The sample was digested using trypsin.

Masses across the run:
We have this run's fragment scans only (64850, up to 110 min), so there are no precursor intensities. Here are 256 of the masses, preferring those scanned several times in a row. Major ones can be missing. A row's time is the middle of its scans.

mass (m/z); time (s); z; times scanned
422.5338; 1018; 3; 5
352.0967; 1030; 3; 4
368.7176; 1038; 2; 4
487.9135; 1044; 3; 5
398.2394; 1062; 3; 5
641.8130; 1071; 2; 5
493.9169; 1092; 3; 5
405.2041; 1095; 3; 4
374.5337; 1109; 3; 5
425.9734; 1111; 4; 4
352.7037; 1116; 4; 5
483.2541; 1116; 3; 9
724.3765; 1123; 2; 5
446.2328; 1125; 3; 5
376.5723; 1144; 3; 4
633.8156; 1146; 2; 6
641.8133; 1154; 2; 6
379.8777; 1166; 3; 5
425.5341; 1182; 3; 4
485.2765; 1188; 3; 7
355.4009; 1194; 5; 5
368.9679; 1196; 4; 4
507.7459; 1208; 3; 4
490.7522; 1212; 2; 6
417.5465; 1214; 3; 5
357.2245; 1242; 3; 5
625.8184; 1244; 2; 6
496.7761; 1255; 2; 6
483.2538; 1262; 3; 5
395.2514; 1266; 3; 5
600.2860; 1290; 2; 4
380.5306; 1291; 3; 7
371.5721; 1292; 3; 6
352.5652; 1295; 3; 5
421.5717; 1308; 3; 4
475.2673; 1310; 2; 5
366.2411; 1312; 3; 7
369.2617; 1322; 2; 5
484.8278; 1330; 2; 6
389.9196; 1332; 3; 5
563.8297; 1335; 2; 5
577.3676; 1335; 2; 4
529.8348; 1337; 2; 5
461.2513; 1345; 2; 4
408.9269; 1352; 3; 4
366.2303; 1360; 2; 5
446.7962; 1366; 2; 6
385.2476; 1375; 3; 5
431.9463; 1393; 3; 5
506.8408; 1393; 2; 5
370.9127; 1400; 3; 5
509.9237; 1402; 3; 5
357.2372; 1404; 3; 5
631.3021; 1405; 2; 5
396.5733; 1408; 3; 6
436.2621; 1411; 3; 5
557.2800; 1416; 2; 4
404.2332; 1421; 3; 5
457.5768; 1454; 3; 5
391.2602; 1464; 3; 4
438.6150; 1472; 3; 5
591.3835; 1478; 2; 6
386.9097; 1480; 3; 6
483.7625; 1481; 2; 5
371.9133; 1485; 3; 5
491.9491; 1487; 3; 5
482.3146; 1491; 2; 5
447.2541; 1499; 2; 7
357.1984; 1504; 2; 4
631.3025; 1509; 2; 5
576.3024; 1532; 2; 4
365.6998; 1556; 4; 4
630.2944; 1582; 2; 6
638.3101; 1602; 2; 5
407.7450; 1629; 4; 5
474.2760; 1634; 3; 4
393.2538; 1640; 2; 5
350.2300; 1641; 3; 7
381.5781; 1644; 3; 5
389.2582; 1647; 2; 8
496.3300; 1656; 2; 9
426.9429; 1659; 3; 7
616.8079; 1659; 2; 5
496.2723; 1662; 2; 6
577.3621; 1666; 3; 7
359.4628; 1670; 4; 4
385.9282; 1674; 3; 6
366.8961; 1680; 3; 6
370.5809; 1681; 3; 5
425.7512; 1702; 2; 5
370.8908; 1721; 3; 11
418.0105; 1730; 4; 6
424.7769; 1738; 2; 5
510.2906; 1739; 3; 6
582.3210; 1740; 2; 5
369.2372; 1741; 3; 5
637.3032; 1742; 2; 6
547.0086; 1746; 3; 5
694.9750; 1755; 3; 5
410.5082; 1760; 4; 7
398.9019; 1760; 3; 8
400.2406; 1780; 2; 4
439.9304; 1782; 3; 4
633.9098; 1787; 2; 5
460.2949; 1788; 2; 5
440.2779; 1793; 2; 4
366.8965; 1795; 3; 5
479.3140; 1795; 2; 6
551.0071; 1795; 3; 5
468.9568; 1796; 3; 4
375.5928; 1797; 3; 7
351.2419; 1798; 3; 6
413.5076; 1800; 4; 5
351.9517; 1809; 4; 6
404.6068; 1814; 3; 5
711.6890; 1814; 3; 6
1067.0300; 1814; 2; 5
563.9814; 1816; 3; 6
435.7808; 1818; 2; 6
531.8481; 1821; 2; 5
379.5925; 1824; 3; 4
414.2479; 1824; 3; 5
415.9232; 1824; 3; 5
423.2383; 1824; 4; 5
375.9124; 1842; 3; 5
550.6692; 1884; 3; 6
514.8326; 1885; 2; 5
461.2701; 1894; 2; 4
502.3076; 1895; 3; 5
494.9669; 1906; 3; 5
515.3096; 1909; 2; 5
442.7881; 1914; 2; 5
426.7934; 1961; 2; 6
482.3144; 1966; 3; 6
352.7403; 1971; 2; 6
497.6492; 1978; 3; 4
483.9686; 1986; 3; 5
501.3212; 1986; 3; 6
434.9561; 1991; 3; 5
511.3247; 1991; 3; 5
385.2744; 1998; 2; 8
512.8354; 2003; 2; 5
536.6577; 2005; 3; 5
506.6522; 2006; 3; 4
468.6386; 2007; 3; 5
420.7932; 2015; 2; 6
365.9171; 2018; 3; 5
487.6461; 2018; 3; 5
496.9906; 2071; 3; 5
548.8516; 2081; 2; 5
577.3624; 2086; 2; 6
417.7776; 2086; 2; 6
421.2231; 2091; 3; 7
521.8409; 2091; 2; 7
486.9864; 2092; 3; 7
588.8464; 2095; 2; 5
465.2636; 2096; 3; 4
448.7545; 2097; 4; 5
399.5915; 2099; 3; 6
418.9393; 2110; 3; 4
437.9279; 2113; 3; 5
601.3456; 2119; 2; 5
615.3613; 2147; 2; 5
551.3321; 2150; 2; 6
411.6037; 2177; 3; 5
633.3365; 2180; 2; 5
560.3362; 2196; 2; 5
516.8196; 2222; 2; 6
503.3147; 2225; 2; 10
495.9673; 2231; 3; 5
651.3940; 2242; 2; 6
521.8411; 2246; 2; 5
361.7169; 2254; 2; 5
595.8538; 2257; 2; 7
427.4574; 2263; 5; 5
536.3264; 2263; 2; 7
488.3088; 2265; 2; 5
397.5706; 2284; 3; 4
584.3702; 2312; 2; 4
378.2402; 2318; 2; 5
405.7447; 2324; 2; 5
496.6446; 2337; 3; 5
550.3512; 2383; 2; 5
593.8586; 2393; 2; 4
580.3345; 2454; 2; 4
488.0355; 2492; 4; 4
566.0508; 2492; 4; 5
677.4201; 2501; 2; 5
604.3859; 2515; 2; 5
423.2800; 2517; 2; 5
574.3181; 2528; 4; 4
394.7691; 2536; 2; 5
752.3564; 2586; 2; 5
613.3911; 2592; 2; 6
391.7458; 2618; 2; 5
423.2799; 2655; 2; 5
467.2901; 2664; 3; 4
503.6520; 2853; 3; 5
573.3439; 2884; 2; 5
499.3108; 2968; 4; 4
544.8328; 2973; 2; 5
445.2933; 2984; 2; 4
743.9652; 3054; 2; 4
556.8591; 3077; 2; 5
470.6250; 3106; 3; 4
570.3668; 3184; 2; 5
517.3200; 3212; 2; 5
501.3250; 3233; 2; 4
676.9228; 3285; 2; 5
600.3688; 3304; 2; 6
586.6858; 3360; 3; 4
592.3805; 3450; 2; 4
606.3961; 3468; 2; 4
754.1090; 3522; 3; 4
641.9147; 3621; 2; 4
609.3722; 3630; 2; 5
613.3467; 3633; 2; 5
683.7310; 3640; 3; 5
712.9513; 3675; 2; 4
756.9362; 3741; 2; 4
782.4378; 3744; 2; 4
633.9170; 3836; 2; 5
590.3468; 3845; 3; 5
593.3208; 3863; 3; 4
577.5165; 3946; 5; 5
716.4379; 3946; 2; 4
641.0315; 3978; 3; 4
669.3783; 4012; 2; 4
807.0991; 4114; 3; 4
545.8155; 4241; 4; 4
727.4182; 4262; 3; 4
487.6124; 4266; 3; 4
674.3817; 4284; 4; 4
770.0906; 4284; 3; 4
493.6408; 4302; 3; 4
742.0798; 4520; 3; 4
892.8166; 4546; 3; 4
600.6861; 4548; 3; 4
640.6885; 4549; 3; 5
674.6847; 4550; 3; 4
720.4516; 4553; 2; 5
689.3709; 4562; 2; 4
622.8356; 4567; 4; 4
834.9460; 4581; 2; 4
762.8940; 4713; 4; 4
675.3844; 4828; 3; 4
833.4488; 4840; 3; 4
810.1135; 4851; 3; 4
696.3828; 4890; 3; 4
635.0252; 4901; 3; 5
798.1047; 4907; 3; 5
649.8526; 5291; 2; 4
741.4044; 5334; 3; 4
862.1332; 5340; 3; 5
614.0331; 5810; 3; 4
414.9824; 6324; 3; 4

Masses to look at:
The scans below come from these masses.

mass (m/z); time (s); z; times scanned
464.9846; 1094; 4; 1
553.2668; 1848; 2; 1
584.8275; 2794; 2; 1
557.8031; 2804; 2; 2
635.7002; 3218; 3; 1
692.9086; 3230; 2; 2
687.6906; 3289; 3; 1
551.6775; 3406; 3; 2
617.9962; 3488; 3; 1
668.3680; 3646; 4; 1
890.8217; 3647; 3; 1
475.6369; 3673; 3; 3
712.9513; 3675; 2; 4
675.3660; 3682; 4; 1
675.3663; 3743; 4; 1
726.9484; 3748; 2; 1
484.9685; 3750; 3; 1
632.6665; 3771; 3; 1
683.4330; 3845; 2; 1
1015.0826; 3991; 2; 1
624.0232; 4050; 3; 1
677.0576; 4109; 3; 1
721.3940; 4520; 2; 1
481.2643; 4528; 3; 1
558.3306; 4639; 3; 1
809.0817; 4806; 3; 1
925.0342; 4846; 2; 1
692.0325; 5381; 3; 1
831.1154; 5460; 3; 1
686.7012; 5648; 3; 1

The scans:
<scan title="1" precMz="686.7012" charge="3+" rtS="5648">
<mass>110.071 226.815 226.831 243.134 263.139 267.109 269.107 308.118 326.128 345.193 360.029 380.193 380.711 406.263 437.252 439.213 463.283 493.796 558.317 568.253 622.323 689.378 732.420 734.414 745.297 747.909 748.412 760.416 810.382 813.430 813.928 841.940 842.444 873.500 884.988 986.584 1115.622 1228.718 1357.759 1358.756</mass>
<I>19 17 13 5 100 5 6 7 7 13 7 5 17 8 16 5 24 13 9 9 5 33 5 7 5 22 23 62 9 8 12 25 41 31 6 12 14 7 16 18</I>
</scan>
Top hit: [TMTpro]-TGPEAILELEHMGLPF
How sure: 0.99
Alternative assignments: -
Assigned peaks: 263.139 (y2); 760.416 (b5); 842.444 (b13 2+ 13C); 689.378 (b4); 873.500 (b6); 841.940 (b13 2+); 463.283 (b2); 748.412 (b11 2+ 13C); 747.909 (b11 2+); 110.071 (immonium H); 1358.756 (b10 13C); 1357.759 (b10); 1115.622 (b8); 813.928 (b12 2+ 13C); 986.584 (b7); 406.263 (b1); 813.430 (b12 2+); 326.128 (int. HMG); 1228.718 (b9); 269.107 (int. HM); 380.193 (int. LEH); 439.213 (int. HMGL); 267.109 (int. EH); 732.420 (a5); 243.134 (int. LE)

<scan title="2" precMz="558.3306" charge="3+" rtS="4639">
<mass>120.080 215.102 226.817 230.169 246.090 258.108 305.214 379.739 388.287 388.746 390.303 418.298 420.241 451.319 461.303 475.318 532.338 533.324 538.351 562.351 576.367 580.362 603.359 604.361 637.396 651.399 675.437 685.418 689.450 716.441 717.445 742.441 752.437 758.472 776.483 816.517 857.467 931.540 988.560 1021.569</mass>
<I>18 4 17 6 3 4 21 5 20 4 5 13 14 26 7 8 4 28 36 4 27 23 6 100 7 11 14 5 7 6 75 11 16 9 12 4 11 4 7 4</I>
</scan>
Top hit: [TMTpro]-DIALVDGFK[TMTpro]S
How sure: 0.99
Alternative assignments: -
Assigned peaks: 604.361 (b3); 717.445 (b4); 538.351 (y2); 533.324 (b2); 576.367 (a3); 305.214 (cleaved tag); 120.080 (immonium F); 420.241 (b1); 857.467 (y5); 742.441 (y4); 988.560 (b7); 637.396 (int. GFK[TMTpro]); 689.450 (a4); 685.418 (y3); 816.517 (b5); 215.102 (int. VD); 931.540 (b6)
Likely interfering peptide: [TMTpro]-IGTVTMNVGEAVTAEK[TMTpro] [z=4] - 451.319 (y1); 475.318 (b2); 580.362 (y2); 651.399 (y3); 675.437 (b4); 776.483 (b5); 1021.569 (b7)

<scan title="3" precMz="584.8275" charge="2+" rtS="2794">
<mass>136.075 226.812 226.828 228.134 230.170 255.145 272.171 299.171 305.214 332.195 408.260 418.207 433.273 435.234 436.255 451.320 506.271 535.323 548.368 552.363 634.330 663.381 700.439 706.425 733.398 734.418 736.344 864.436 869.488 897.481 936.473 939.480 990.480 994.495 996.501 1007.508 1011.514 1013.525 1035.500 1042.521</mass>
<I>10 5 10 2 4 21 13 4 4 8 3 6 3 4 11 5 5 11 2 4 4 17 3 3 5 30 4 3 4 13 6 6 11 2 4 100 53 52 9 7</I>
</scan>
Top hit: [TMTpro]-MVQAYPR
How sure: 0.99
Alternative assignments: -
Assigned peaks: 734.418 (b4); 255.145 (y2-NH3); 663.381 (b3); 272.171 (y2); 897.481 (b5); 436.255 (b1); 535.323 (b2); 136.075 (immonium Y); 418.207 (y3-NH3); 733.398 (y6); 506.271 (y4); 305.214 (cleaved tag); 869.488 (a5); 435.234 (y3); 634.330 (y5); 299.171 (int. VQA); 706.425 (a4); 408.260 (a1)

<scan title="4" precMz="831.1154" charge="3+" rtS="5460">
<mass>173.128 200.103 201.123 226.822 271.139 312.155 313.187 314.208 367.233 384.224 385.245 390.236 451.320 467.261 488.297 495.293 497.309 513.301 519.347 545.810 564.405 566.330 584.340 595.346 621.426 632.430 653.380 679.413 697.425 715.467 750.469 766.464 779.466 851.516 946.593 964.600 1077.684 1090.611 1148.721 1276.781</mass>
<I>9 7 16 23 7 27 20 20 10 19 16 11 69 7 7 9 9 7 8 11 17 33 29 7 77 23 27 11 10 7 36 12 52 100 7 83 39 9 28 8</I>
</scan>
Top hit: [TMTpro]-TIIM[Oxidation]PVDVFEMELSDK[TMTpro]
How sure: 0.90
Alternative assignments: -
Assigned peaks: 451.320 (y1); 779.466 (b4); 312.155 (int. PVD); 653.380 (y3); 632.430 (b3); 766.464 (y4); 1090.611 (b7); 519.347 (b2); 715.467 (b4-CH4SO)

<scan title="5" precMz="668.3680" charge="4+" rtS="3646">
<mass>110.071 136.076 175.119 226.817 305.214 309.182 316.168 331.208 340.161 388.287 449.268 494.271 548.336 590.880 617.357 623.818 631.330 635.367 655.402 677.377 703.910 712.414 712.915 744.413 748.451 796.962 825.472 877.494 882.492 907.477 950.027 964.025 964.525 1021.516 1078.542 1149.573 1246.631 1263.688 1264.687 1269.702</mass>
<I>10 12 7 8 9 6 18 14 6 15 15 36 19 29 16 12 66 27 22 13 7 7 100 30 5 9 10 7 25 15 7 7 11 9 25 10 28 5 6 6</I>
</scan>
Top hit: [TMTpro]-GSVSLK[TMTpro]EDPAGNYIHYGVR
How sure: 0.99
Alternative assignments: -
Assigned peaks: 712.915 (b8 2+); 631.330 (y5); 494.271 (y4); 744.413 (y6); 590.880 (b6 2+); 1246.631 (y11); 635.367 (b4); 1078.542 (y9); 882.492 (b12 2+); 655.402 (b7 2+); 548.336 (b3); 316.168 (y5 2+); 617.357 (b4-H2O); 449.268 (b2); 907.477 (y7); 331.208 (y3); 677.377 (int. K[TMTpro]ED); 136.076 (immonium Y); 623.818 (y11 2+); 964.525 (b13 2+ 13C); 110.071 (immonium H); 1149.573 (y10); 825.472 (b11 2+); 305.214 (cleaved tag); 796.962 (b10 2+); 1021.516 (y8); 175.119 (y1); 964.025 (b13 2+); 703.910 (b8-H2O 2+); 340.161 (int. PAGN); 748.451 (b5)

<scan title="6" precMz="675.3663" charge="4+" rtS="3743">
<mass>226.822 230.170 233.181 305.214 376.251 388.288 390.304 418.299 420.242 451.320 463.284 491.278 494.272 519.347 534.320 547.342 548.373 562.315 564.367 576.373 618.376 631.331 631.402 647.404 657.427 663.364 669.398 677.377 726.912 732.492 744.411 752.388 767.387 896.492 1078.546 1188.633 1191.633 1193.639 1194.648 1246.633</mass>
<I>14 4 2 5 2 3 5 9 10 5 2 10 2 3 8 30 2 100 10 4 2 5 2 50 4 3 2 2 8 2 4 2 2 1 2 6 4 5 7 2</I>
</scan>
Top hit: [TMTpro]-GS[Formyl]VSLK[TMTpro]EDPAGNYIHYGVR
How sure: 0.20
Alternative assignments: [TMTpro]-GSVS[Formyl]LK[TMTpro]EDPAGNYIHYGVR (confidence 0.20)
The fragments leave the site open.
Assigned peaks for the leading candidate: 726.912 (b8 2+); 305.214 (cleaved tag); 631.331 (y5); 744.411 (y6); 663.364 (b4); 1078.546 (y9); 1246.633 (y11); 494.272 (y4); 669.398 (b7 2+); 896.492 (b12 2+)

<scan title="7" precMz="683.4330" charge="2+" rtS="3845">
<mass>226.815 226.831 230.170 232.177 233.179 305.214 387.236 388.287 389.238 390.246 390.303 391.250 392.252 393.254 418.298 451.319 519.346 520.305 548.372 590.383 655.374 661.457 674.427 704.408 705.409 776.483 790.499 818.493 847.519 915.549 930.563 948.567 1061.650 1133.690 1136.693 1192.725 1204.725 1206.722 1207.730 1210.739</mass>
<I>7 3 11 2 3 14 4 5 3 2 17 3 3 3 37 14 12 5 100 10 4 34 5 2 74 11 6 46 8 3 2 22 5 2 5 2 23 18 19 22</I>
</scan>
Top hit: [TMTpro]-ITADLPK[TMTpro]
How sure: 0.99
Alternative assignments: -
Assigned peaks: 548.372 (y2); 705.409 (b4); 818.493 (b5); 418.298 (b1); 661.457 (y3); 948.567 (y6); 390.303 (a1); 451.319 (y1); 305.214 (cleaved tag); 519.346 (b2); 776.483 (y4); 590.383 (b3); 847.519 (y5); 790.499 (a5); 674.427 (p-H2O 2+); 915.549 (b6); 930.563 (y6-H2O)

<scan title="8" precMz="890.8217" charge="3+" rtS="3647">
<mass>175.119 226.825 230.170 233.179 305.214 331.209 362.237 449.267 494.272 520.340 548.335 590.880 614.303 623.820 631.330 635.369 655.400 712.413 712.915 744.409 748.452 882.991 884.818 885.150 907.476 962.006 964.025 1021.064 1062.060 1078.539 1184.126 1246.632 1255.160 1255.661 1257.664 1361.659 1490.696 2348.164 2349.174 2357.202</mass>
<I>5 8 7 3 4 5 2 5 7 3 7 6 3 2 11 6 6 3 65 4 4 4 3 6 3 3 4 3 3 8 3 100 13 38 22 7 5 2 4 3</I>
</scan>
Same neutral mass as scan 5, at another charge and at about the same time. The peaks in common include that scan's y3, y4, y5, y6, y7, y9, y11 and y11 2+.
Top hit: [TMTpro]-GSVSLK[TMTpro]EDPAGNYIHYGVR
How sure: 0.99
Alternative assignments: -
Assigned peaks: 1246.632 (y11); 712.915 (b8 2+); 631.330 (y5); 1078.539 (y9); 494.272 (y4); 548.335 (b3); 1361.659 (y12); 635.369 (b4); 885.150 (p-NH3 3+); 655.400 (b7 2+); 590.880 (b6 2+); 175.119 (y1); 449.267 (b2); 331.209 (y3); 1490.696 (y13); 964.025 (b13 2+); 744.409 (y6); 748.452 (b5); 305.214 (cleaved tag); 884.818 (p-H2O 3+); 907.476 (y7); 1062.060 (y16 2+); 520.340 (a3); 962.006 (y14 2+); 614.303 (y5-NH3); 362.237 (b1); 623.820 (y11 2+)

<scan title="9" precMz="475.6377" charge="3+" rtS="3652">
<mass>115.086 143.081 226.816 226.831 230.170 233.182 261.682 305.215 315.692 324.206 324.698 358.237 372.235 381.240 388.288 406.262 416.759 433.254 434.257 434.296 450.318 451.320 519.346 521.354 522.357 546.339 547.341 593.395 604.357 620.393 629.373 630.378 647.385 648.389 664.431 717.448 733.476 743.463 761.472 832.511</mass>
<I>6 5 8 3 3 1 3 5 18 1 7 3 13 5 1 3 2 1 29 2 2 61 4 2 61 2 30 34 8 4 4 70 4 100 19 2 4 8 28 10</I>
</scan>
Top hit: [TMTpro]-EITIAAAK[TMTpro]
How sure: 0.99
Alternative assignments: -
Assigned peaks: 648.389 (b3); 630.378 (b3-H2O); 451.320 (y1); 522.357 (y2); 593.395 (y3); 547.341 (b2); 434.257 (b1); 761.472 (b4); 664.431 (y4); 832.511 (b5); 743.463 (b4-H2O); 115.086 (int. AA-CO); 143.081 (int. AA); 305.215 (cleaved tag); 620.393 (a3); 733.476 (a4); 519.346 (a2); 261.682 (y2 2+); 406.262 (a1); 434.296 (y1-NH3); 324.206 (y4-NH3 2+)

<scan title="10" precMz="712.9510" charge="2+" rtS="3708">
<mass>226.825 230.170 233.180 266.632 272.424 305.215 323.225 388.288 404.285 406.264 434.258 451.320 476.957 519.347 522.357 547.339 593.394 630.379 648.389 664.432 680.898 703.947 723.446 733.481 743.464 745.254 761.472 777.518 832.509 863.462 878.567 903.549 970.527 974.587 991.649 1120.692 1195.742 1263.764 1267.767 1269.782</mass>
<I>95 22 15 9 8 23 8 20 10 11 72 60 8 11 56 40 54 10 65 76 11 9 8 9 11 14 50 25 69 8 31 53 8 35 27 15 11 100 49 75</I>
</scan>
Same neutral mass as scan 9, in a different charge state. Shared peaks include scan 9's b2, b3, b4, b5, y1, y2, y3 and y4.
Top hit: [TMTpro]-EITIAAAK[TMTpro]
How sure: 0.99
Alternative assignments: -
Assigned peaks: 664.432 (y4); 434.258 (b1); 832.509 (b5); 648.389 (b3); 451.320 (y1); 522.357 (y2); 593.394 (y3); 903.549 (b6); 761.472 (b4); 547.339 (b2); 974.587 (b7); 878.567 (y6); 991.649 (y7); 777.518 (y5); 305.215 (cleaved tag); 519.347 (a2); 406.264 (a1); 743.464 (b4-H2O); 630.379 (b3-H2O); 733.481 (a4); 703.947 (p-H2O 2+)

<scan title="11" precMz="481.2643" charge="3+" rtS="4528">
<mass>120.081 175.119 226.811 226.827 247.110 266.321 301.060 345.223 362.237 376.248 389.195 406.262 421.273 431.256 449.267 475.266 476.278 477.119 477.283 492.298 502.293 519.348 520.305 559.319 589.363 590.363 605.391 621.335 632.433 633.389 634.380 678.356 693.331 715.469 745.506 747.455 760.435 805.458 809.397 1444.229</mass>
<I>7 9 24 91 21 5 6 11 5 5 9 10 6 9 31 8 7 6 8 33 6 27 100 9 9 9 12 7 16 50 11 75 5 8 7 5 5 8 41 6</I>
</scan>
Top hit: [TMTpro]-GSAIMGEFGLR
How sure: 0.99
Alternative assignments: -
Assigned peaks: 520.305 (b3); 678.356 (y6); 633.389 (b4); 809.397 (y7); 449.267 (b2); 605.391 (a4); 345.223 (y3); 431.256 (b2-H2O); 175.119 (y1); 475.266 (p-H2O 3+); 621.335 (y5); 120.081 (immonium F); 421.273 (a2); 502.293 (b3-H2O); 362.237 (b1)

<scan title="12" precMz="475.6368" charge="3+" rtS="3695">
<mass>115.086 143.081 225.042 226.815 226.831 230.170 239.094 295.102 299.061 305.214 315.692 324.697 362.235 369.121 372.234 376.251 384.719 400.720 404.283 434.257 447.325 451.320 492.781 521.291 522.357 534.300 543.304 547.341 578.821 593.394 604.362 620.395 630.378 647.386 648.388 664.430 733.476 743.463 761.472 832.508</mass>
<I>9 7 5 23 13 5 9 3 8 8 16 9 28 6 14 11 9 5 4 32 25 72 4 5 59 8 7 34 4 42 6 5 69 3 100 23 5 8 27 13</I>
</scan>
The same neutral mass as scan 10, in a different charge state and at about the same time. Recurring here: scan 10's b2, b3, b4, b5, y1, y2, y3 and y4.
Top hit: [TMTpro]-EITIAAAK[TMTpro]
How sure: 0.99
Alternative assignments: -
Assigned peaks: 648.388 (b3); 451.320 (y1); 630.378 (b3-H2O); 522.357 (y2); 593.394 (y3); 547.341 (b2); 434.257 (b1); 761.472 (b4); 664.430 (y4); 832.508 (b5); 115.086 (int. AA-CO); 305.214 (cleaved tag); 743.463 (b4-H2O); 143.081 (int. AA); 733.476 (a4); 620.395 (a3)

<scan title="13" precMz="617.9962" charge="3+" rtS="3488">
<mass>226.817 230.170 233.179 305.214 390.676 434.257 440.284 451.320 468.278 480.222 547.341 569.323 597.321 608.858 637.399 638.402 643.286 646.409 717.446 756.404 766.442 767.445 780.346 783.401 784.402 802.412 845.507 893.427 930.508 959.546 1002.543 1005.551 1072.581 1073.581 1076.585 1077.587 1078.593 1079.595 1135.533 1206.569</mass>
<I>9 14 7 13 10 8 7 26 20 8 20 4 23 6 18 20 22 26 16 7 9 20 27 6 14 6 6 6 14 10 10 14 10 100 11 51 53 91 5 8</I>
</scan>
Top hit: [TMTpro]-ELVAQNIHYMSSR
How sure: 0.99
Alternative assignments: -
Assigned peaks: 780.346 (y6); 646.409 (b3); 643.286 (y5); 547.341 (b2); 717.446 (b4); 305.214 (cleaved tag); 959.546 (b6); 390.676 (y6 2+); 434.257 (b1); 480.222 (y4); 1206.569 (y10); 845.507 (b5); 893.427 (y7); 1135.533 (y9)

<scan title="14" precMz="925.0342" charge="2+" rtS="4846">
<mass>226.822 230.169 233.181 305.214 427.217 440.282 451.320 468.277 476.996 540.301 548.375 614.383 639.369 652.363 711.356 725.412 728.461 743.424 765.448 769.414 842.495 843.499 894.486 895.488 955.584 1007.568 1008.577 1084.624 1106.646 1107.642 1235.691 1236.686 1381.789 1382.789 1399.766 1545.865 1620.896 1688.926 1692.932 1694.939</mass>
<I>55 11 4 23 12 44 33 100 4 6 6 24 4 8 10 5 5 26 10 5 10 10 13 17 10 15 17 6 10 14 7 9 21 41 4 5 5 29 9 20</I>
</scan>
Top hit: [TMTpro]-YPSLELVEYK[TMTpro]
How sure: 0.99
Alternative assignments: -
Assigned peaks: 468.277 (b1); 440.282 (a1); 451.320 (y1); 743.424 (y3); 614.383 (y2); 305.214 (cleaved tag); 1381.789 (y9); 1008.577 (b6 13C); 1007.568 (b6); 894.486 (b5); 427.217 (int. PSLE); 765.448 (b4); 843.499 (y4 13C); 955.584 (y5); 842.495 (y4); 1106.646 (b7); 1236.686 (b8 13C); 652.363 (b3); 1235.691 (b8); 1084.624 (y6); 540.301 (int. PSLEL); 725.412 (y3-H2O); 639.369 (int. PSLELV)

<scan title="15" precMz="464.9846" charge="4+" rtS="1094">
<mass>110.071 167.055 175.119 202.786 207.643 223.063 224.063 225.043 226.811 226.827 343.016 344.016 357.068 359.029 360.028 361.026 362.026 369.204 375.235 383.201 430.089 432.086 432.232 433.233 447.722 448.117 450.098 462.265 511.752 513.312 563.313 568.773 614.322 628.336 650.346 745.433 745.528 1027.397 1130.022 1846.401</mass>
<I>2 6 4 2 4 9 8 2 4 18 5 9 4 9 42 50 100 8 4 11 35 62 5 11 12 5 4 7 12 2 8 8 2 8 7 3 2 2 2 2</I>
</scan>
Top hit: [TMTpro]-HADHEQNASTSTVR
How sure: 0.99
Alternative assignments: -
Assigned peaks: 447.722 (b5 2+); 511.752 (b6 2+); 383.201 (b4 2+); 563.313 (y5); 628.336 (b3); 568.773 (b7 2+); 462.265 (y4); 650.346 (y6); 375.235 (y3); 175.119 (y1); 513.312 (b2); 110.071 (immonium H)

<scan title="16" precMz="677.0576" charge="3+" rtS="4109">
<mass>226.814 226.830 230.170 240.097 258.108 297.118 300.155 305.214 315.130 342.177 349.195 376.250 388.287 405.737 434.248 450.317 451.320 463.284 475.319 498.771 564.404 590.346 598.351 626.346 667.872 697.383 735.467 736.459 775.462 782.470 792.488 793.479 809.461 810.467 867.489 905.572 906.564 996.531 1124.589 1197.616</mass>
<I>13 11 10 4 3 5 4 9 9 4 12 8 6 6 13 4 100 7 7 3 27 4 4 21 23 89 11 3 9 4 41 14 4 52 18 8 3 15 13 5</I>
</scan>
Top hit: [TMTpro]-ASYAIGQ[Deamidated]QIGGNLK[TMTpro]
How sure: 0.99
Alternative assignments: -
Assigned peaks: 451.320 (y1); 697.383 (b4); 810.467 (b5); 792.488 (y5); 564.404 (y2); 626.346 (b3); 867.489 (b6); 996.531 (b7); 1124.589 (b8); 735.467 (y4); 315.130 (int. GQ[Deamidated]Q); 305.214 (cleaved tag); 775.462 (y5-NH3); 905.572 (y6); 376.250 (b1); 463.284 (b2); 300.155 (int. IGQ[Deamidated]); 782.470 (a5); 342.177 (int. IGGN); 598.351 (a3); 258.108 (int. Q[Deamidated]Q)

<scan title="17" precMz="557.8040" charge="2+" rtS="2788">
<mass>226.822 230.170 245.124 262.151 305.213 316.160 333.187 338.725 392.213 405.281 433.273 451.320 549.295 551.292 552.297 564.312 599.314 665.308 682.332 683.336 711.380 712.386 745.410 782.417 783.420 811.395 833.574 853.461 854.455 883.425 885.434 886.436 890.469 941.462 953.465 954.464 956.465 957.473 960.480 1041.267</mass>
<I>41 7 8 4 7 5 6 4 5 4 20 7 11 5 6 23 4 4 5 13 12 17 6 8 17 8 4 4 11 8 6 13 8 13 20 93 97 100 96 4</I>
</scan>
Top hit: [TMTpro]-QMFAASR
How sure: 0.99
Alternative assignments: -
Assigned peaks: 564.312 (b2); 433.273 (b1); 711.380 (b3); 245.124 (y2-NH3); 782.417 (b4); 305.213 (cleaved tag); 333.187 (y3); 316.160 (y3-NH3); 551.292 (y5); 682.332 (y6); 262.151 (y2); 853.461 (b5); 665.308 (y6-NH3); 405.281 (a1)

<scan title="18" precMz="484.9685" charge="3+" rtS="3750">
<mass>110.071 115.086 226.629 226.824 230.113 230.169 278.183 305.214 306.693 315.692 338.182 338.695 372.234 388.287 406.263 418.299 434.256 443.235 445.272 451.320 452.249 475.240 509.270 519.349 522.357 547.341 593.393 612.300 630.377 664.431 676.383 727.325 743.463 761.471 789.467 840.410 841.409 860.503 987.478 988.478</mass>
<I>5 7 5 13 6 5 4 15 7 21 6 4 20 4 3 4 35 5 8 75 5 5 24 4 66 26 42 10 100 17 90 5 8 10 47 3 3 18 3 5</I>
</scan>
Against scan 9, the neutral mass is about 27.99 Da heavier. Recurring here: scan 9's b1, b2, y1, y2, y3 and y4. Moved by the same mass: scan 9's b3 to 676.383, b4 to 789.467, b5 to 860.503.
Top hit: [TMTpro]-EIT[Formyl]IAAAK[TMTpro]
How sure: 0.90
Alternative assignments: -
Assigned peaks: 676.383 (b3); 451.320 (y1); 522.357 (y2); 789.467 (b4); 593.393 (y3); 434.256 (b1); 547.341 (b2); 860.503 (b5); 664.431 (y4); 305.214 (cleaved tag); 761.471 (a4); 445.272 (y6-NH3 2+); 519.349 (a2); 406.263 (a1)

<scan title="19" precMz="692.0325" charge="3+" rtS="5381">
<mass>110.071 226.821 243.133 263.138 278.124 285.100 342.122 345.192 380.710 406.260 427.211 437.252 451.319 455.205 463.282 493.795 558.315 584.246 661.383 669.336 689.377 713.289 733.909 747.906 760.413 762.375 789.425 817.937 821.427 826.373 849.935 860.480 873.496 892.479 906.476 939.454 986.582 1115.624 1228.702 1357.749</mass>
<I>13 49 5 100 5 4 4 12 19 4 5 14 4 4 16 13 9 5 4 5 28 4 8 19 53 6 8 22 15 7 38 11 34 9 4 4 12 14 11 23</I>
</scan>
Relative to scan 1, this peptide measures about 15.99 Da heavier. Recurring here: scan 1's b5, b6, b7, b8, b9, b10, b11 2+ and y2. Moved by the same mass, divided by the ion's charge: that scan's b12 2+ to 821.427, b13 2+ to 849.935.
Top hit: [TMTpro]-TGPEAILELEHM[Oxidation]GLPF
How sure: 0.98
Alternative assignments: -
Assigned peaks: 263.138 (y2); 760.413 (b5); 849.935 (b13 2+); 873.496 (b6); 689.377 (b4); 1357.749 (b10); 747.906 (b11 2+); 463.282 (b2); 821.427 (b12 2+); 1115.624 (b8); 110.071 (immonium H); 986.582 (b7); 1228.702 (b9); 243.133 (int. LE); 906.476 (b14 2+); 406.260 (b1); 455.205 (int. HM[Oxidation]GL); 661.383 (a4); 342.122 (int. HM[Oxidation]G); 285.100 (int. HM[Oxidation])

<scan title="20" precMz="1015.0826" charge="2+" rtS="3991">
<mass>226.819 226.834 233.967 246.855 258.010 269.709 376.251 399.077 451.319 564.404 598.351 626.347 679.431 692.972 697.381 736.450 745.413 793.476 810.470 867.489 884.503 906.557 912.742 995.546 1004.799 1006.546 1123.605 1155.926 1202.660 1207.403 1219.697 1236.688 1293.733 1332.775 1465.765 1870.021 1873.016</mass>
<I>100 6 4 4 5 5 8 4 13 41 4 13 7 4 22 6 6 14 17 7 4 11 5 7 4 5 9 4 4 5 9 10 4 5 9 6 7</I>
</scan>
Same neutral mass as scan 16, in a different charge state, but 2 min earlier. A modification may sit on another residue here, which would move the fragments between the two sites. The peaks in common include scan 16's b1, b3, b4, b5, b6, y1 and y2.
Top hit: [TMTpro]-ASYAIGQQIGGN[Deamidated]LK[TMTpro]
How sure: 0.99
Alternative assignments: -
Assigned peaks: 564.404 (y2); 697.381 (b4); 810.470 (b5); 793.476 (y5); 626.347 (b3); 451.319 (y1); 906.557 (y6); 1236.688 (b9); 1465.765 (b12); 1123.605 (b8); 1219.697 (y9); 376.251 (b1); 867.489 (b6); 679.431 (y3); 995.546 (b7); 736.450 (y4); 1332.775 (y10); 598.351 (a3); 1202.660 (y9-NH3)

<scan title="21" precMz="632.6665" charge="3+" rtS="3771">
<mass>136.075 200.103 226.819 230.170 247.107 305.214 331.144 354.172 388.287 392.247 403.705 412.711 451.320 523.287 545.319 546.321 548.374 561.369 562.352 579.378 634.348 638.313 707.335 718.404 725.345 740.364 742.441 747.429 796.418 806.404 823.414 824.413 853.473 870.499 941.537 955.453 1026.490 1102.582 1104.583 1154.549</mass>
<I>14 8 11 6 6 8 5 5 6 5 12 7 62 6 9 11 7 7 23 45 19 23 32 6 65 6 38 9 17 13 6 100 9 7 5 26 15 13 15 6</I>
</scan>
Top hit: [TMTpro]-SMDSVMAQYQK[TMTpro]
How sure: 0.99
Alternative assignments: -
Assigned peaks: 824.413 (b5); 725.345 (b4); 451.320 (y1); 579.378 (y2); 742.441 (y3); 707.335 (b4-H2O); 955.453 (b6); 562.352 (y2-NH3); 638.313 (b3); 796.418 (a5); 1026.490 (b7); 136.075 (immonium Y); 806.404 (b5-H2O); 853.473 (y4-NH3); 200.103 (int. AQ); 305.214 (cleaved tag); 561.369 (y2-H2O); 870.499 (y4); 523.287 (b2); 1154.549 (b8); 392.247 (b1); 331.144 (int. MAQ); 941.537 (y5)

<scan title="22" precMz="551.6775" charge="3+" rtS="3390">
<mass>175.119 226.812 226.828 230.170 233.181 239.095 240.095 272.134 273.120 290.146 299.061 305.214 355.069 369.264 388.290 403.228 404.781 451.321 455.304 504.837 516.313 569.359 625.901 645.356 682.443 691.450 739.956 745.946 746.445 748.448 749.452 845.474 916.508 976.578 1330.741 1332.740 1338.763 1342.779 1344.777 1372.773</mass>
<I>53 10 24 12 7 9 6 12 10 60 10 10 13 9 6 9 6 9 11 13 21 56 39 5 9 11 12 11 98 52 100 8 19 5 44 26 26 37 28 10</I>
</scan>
Top hit: [TMTpro]-K[TMTpro]ATVELLN[Deamidated]R
How sure: 0.99
Alternative assignments: -
Assigned peaks: 290.146 (y2); 569.359 (b5 2+); 175.119 (y1); 625.901 (b6 2+); 516.313 (y4); 916.508 (y8); 504.837 (b4 2+); 739.956 (b8 2+); 272.134 (y2-H2O); 455.304 (b3 2+); 305.214 (cleaved tag); 273.120 (y2-NH3); 403.228 (y3); 682.443 (b7 2+); 369.264 (b1 2+); 845.474 (y7); 404.781 (b2 2+); 645.356 (y5)

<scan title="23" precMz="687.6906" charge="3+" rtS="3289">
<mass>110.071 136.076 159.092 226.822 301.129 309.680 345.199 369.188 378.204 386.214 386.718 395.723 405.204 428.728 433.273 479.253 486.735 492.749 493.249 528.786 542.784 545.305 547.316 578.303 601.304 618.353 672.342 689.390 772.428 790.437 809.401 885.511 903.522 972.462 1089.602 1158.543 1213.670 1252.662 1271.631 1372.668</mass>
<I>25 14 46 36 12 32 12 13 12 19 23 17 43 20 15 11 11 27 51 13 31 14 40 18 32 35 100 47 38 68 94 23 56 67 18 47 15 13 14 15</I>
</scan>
Top hit: [TMTpro]-QNAATLWYHANTPNR
How sure: 0.99
Alternative assignments: -
Assigned peaks: 672.342 (y6); 809.401 (y7); 790.437 (b5); 972.462 (y8); 903.522 (b6); 1158.543 (y9); 689.390 (b4); 159.092 (immonium W); 405.204 (y7 2+); 547.316 (b2); 772.428 (b5-H2O); 618.353 (b3); 601.304 (y5); 110.071 (immonium H); 885.511 (b6-H2O); 386.214 (y3); 1089.602 (b7); 1372.668 (y11); 433.273 (b1); 1271.631 (y10); 136.076 (immonium Y); 369.188 (y3-NH3); 1252.662 (b8); 301.129 (int. YH); 486.735 (y8 2+)

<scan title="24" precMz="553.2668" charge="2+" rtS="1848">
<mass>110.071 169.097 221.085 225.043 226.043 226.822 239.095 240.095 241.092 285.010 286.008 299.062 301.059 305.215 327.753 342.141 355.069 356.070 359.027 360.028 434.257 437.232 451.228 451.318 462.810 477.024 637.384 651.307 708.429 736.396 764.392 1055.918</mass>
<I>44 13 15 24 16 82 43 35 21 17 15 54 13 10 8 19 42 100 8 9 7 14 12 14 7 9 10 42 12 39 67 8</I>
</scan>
Top hit: unassigned

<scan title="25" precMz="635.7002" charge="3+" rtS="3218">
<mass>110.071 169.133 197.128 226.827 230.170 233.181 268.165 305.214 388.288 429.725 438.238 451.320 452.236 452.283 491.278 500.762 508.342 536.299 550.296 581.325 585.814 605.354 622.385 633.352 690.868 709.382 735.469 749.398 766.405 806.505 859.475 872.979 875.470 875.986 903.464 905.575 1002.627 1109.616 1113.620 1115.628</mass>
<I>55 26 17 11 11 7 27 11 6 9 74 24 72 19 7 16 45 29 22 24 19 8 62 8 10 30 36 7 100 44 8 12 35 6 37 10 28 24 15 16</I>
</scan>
Top hit: [TMTpro]-FEQGHPVALNGK[TMTpro]
How sure: 0.99
Alternative assignments: -
Assigned peaks: 766.405 (b4); 452.236 (b5 2+); 622.385 (y3); 110.071 (immonium H); 508.342 (y2); 806.505 (y5); 903.464 (b5); 735.469 (y4); 875.470 (a5); 709.382 (b3); 1002.627 (y7); 268.165 (int. PVA); 169.133 (int. PV-CO); 581.325 (b2); 451.320 (y1); 550.296 (b7 2+); 585.814 (b8 2+); 452.283 (b1); 197.128 (int. PV); 500.762 (b6 2+); 305.214 (cleaved tag); 690.868 (b10-NH3 2+); 905.575 (y6); 633.352 (b9-H2O 2+); 605.354 (y3-NH3)

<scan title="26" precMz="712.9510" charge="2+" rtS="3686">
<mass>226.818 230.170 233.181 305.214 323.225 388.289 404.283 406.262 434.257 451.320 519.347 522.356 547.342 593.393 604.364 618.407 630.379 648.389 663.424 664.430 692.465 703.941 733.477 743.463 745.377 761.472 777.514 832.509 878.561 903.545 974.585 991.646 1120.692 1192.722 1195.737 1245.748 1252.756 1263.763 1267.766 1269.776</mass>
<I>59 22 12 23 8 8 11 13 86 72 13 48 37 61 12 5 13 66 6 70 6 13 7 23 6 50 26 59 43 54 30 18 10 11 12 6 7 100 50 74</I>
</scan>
Same precursor as scan 10 and at about the same time. The peaks in common include that scan's b7, y1, y2, y3, y4, y5, y6 and y7.
Top hit: [TMTpro]-EITIAAAK[TMTpro]
How sure: 0.99
Alternative assignments: -
Assigned peaks: 434.257 (b1); 451.320 (y1); 664.430 (y4); 648.389 (b3); 593.393 (y3); 832.509 (b5); 903.545 (b6); 761.472 (b4); 522.356 (y2); 878.561 (y6); 547.342 (b2); 974.585 (b7); 777.514 (y5); 743.463 (b4-H2O); 305.214 (cleaved tag); 991.646 (y7); 703.941 (p-H2O 2+); 630.379 (b3-H2O); 406.262 (a1); 519.347 (a2); 733.477 (a4)

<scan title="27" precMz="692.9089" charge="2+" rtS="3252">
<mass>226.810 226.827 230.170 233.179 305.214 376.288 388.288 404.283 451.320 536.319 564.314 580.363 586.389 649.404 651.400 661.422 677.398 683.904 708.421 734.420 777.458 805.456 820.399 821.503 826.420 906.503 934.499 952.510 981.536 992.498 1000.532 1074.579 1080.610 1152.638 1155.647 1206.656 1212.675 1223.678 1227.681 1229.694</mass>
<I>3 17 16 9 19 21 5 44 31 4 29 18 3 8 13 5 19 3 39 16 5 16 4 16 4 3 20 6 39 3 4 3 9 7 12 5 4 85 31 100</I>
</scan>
Top hit: [TMTpro]-VC[Carbamidomethyl]LGAEK[TMTpro]
How sure: 0.99
Alternative assignments: -
Assigned peaks: 404.283 (b1); 981.536 (y6); 708.421 (y4); 451.320 (y1); 564.314 (b2); 376.288 (a1); 934.499 (b6); 305.214 (cleaved tag); 677.398 (b3); 580.363 (y2); 805.456 (b5); 734.420 (b4); 821.503 (y5); 651.400 (y3); 649.404 (a3); 777.458 (a5); 536.319 (a2); 683.904 (p-H2O 2+); 906.503 (a6)

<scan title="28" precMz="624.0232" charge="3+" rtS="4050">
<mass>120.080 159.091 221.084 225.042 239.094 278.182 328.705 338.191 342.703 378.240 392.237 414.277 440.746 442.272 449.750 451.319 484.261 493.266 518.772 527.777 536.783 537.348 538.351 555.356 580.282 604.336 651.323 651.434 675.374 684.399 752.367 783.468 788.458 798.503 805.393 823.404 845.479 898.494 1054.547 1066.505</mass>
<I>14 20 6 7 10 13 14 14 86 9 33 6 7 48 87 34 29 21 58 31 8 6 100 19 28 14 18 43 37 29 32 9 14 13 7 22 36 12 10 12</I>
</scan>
Top hit: [TMTpro]-HLEVDSSFLSK[TMTpro]
How sure: 0.99
Alternative assignments: -
Assigned peaks: 538.351 (y2); 449.750 (b5 2+); 342.703 (b3 2+); 442.272 (b1); 651.434 (y3); 451.319 (y1); 392.237 (b4 2+); 527.777 (b7-H2O 2+); 684.399 (b3); 484.261 (b6-H2O 2+); 493.266 (b6 2+); 555.356 (b2); 120.080 (immonium F); 798.503 (y4); 278.182 (b2 2+); 898.494 (b5); 1054.547 (b7-H2O); 783.468 (b4); 536.783 (b7 2+); 440.746 (b5-H2O 2+); 414.277 (a1); 537.348 (b2-H2O)

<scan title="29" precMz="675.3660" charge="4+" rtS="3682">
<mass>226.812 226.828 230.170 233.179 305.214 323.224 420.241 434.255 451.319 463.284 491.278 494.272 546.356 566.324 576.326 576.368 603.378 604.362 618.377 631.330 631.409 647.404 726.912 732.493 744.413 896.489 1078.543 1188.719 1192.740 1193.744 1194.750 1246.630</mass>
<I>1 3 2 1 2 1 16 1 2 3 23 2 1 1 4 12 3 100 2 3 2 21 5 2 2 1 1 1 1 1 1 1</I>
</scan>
Top hit: [TMTpro]-GS[Formyl]VSLK[TMTpro]EDPAGNYIHYGVR
How sure: 0.35
Alternative assignments: -
Assigned peaks: 726.912 (b8 2+); 576.326 (b3); 631.330 (y5); 305.214 (cleaved tag); 744.413 (y6); 494.272 (y4); 896.489 (b12 2+); 1246.630 (y11); 1078.543 (y9)

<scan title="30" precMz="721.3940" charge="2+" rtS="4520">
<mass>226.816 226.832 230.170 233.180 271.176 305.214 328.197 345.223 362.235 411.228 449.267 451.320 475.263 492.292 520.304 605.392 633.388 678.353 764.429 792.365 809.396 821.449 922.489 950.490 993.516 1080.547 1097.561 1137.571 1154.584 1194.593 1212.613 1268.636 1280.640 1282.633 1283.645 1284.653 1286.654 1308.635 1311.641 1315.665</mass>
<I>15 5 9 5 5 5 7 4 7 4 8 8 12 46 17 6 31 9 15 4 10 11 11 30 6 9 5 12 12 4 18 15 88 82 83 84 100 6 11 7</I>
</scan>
Same neutral mass as scan 11, at another charge and at about the same time. Recurring here: that scan's b1, b2, b3, b4, y3, y6 and y7.
Top hit: [TMTpro]-GSAIMGEFGLR
How sure: 0.99
Alternative assignments: -
Assigned peaks: 492.292 (y4); 633.388 (b4); 950.490 (b7); 520.304 (b3); 764.429 (b5); 475.263 (y4-NH3); 1154.584 (b9); 821.449 (b6); 809.396 (y7); 678.353 (y6); 1080.547 (y10); 449.267 (b2); 362.235 (b1); 328.197 (y3-NH3); 993.516 (y9); 605.392 (a4); 1097.561 (b8); 305.214 (cleaved tag); 271.176 (y2-NH3); 792.365 (y7-NH3); 345.223 (y3)

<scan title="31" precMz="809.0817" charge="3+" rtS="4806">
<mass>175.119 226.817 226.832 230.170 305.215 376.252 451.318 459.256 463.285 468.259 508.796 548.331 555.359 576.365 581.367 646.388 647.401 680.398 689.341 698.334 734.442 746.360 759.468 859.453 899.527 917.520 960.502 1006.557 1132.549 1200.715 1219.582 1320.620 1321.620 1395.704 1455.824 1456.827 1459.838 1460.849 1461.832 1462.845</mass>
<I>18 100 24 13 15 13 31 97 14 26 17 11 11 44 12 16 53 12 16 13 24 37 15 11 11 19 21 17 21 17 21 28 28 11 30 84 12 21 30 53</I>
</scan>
Top hit: [TMTpro]-GTLASNSAVTSGDTLGGFYFR
How sure: 0.99
Alternative assignments: -
Assigned peaks: 647.401 (b4); 576.365 (b3); 746.360 (y6); 1321.620 (y12 13C); 1320.620 (y12); 734.442 (b5); 1132.549 (y10); 1219.582 (y11); 960.502 (y8); 175.119 (y1); 1006.557 (b8); 689.341 (y5); 305.215 (cleaved tag); 463.285 (b2); 859.453 (y7)

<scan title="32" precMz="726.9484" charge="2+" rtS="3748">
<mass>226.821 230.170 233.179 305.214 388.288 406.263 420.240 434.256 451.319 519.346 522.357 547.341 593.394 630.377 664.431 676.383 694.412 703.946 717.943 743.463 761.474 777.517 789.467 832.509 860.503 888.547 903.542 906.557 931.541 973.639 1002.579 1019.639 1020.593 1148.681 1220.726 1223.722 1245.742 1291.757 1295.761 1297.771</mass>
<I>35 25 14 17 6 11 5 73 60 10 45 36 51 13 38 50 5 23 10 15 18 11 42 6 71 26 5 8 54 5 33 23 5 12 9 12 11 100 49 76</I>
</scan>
The same neutral mass as scan 18, at another charge and at about the same time. Shared peaks include scan 18's b2, b3, b4, b5, y1, y2, y3 and y4.
Top hit: [TMTpro]-EIT[Formyl]IAAAK[TMTpro]
How sure: 0.90
Alternative assignments: -
Assigned peaks: 434.256 (b1); 860.503 (b5); 451.319 (y1); 931.541 (b6); 593.394 (y3); 676.383 (b3); 522.357 (y2); 789.467 (b4); 664.431 (y4); 547.341 (b2); 1002.579 (b7); 888.547 (y6-H2O); 1019.639 (y7); 761.474 (a4); 305.214 (cleaved tag); 406.263 (a1); 777.517 (y5); 717.943 (p-H2O 2+); 519.346 (a2); 906.557 (y6); 832.509 (a5); 903.542 (a6)

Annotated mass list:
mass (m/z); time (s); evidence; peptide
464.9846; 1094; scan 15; [TMTpro]-HADHEQNASTSTVR
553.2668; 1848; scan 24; unassigned
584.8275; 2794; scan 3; [TMTpro]-MVQAYPR
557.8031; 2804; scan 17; [TMTpro]-QMFAASR
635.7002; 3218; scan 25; [TMTpro]-FEQGHPVALNGK[TMTpro]
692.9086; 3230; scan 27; [TMTpro]-VC[Carbamidomethyl]LGAEK[TMTpro]
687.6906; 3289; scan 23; [TMTpro]-QNAATLWYHANTPNR
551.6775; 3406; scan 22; [TMTpro]-K[TMTpro]ATVELLN[Deamidated]R
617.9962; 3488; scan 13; [TMTpro]-ELVAQNIHYMSSR
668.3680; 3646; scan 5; [TMTpro]-GSVSLK[TMTpro]EDPAGNYIHYGVR
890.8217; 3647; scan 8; [TMTpro]-GSVSLK[TMTpro]EDPAGNYIHYGVR
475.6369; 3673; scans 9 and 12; [TMTpro]-EITIAAAK[TMTpro]
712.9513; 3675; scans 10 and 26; [TMTpro]-EITIAAAK[TMTpro]
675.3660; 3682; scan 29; [TMTpro]-GS[Formyl]VSLK[TMTpro]EDPAGNYIHYGVR (only a guess)
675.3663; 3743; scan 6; [TMTpro]-GS[Formyl]VSLK[TMTpro]EDPAGNYIHYGVR (only a guess)
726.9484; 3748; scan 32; [TMTpro]-EIT[Formyl]IAAAK[TMTpro]
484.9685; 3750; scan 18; [TMTpro]-EIT[Formyl]IAAAK[TMTpro]
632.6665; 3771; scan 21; [TMTpro]-SMDSVMAQYQK[TMTpro]
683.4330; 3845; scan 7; [TMTpro]-ITADLPK[TMTpro]
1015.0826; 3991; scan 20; [TMTpro]-ASYAIGQQIGGN[Deamidated]LK[TMTpro]
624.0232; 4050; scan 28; [TMTpro]-HLEVDSSFLSK[TMTpro]
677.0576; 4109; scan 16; [TMTpro]-ASYAIGQ[Deamidated]QIGGNLK[TMTpro]
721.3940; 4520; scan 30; [TMTpro]-GSAIMGEFGLR
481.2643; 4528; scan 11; [TMTpro]-GSAIMGEFGLR
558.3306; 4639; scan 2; [TMTpro]-DIALVDGFK[TMTpro]S
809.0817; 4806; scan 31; [TMTpro]-GTLASNSAVTSGDTLGGFYFR
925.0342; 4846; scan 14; [TMTpro]-YPSLELVEYK[TMTpro]
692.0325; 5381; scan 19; [TMTpro]-TGPEAILELEHM[Oxidation]GLPF
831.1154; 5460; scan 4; [TMTpro]-TIIM[Oxidation]PVDVFEMELSDK[TMTpro]
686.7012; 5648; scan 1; [TMTpro]-TGPEAILELEHMGLPF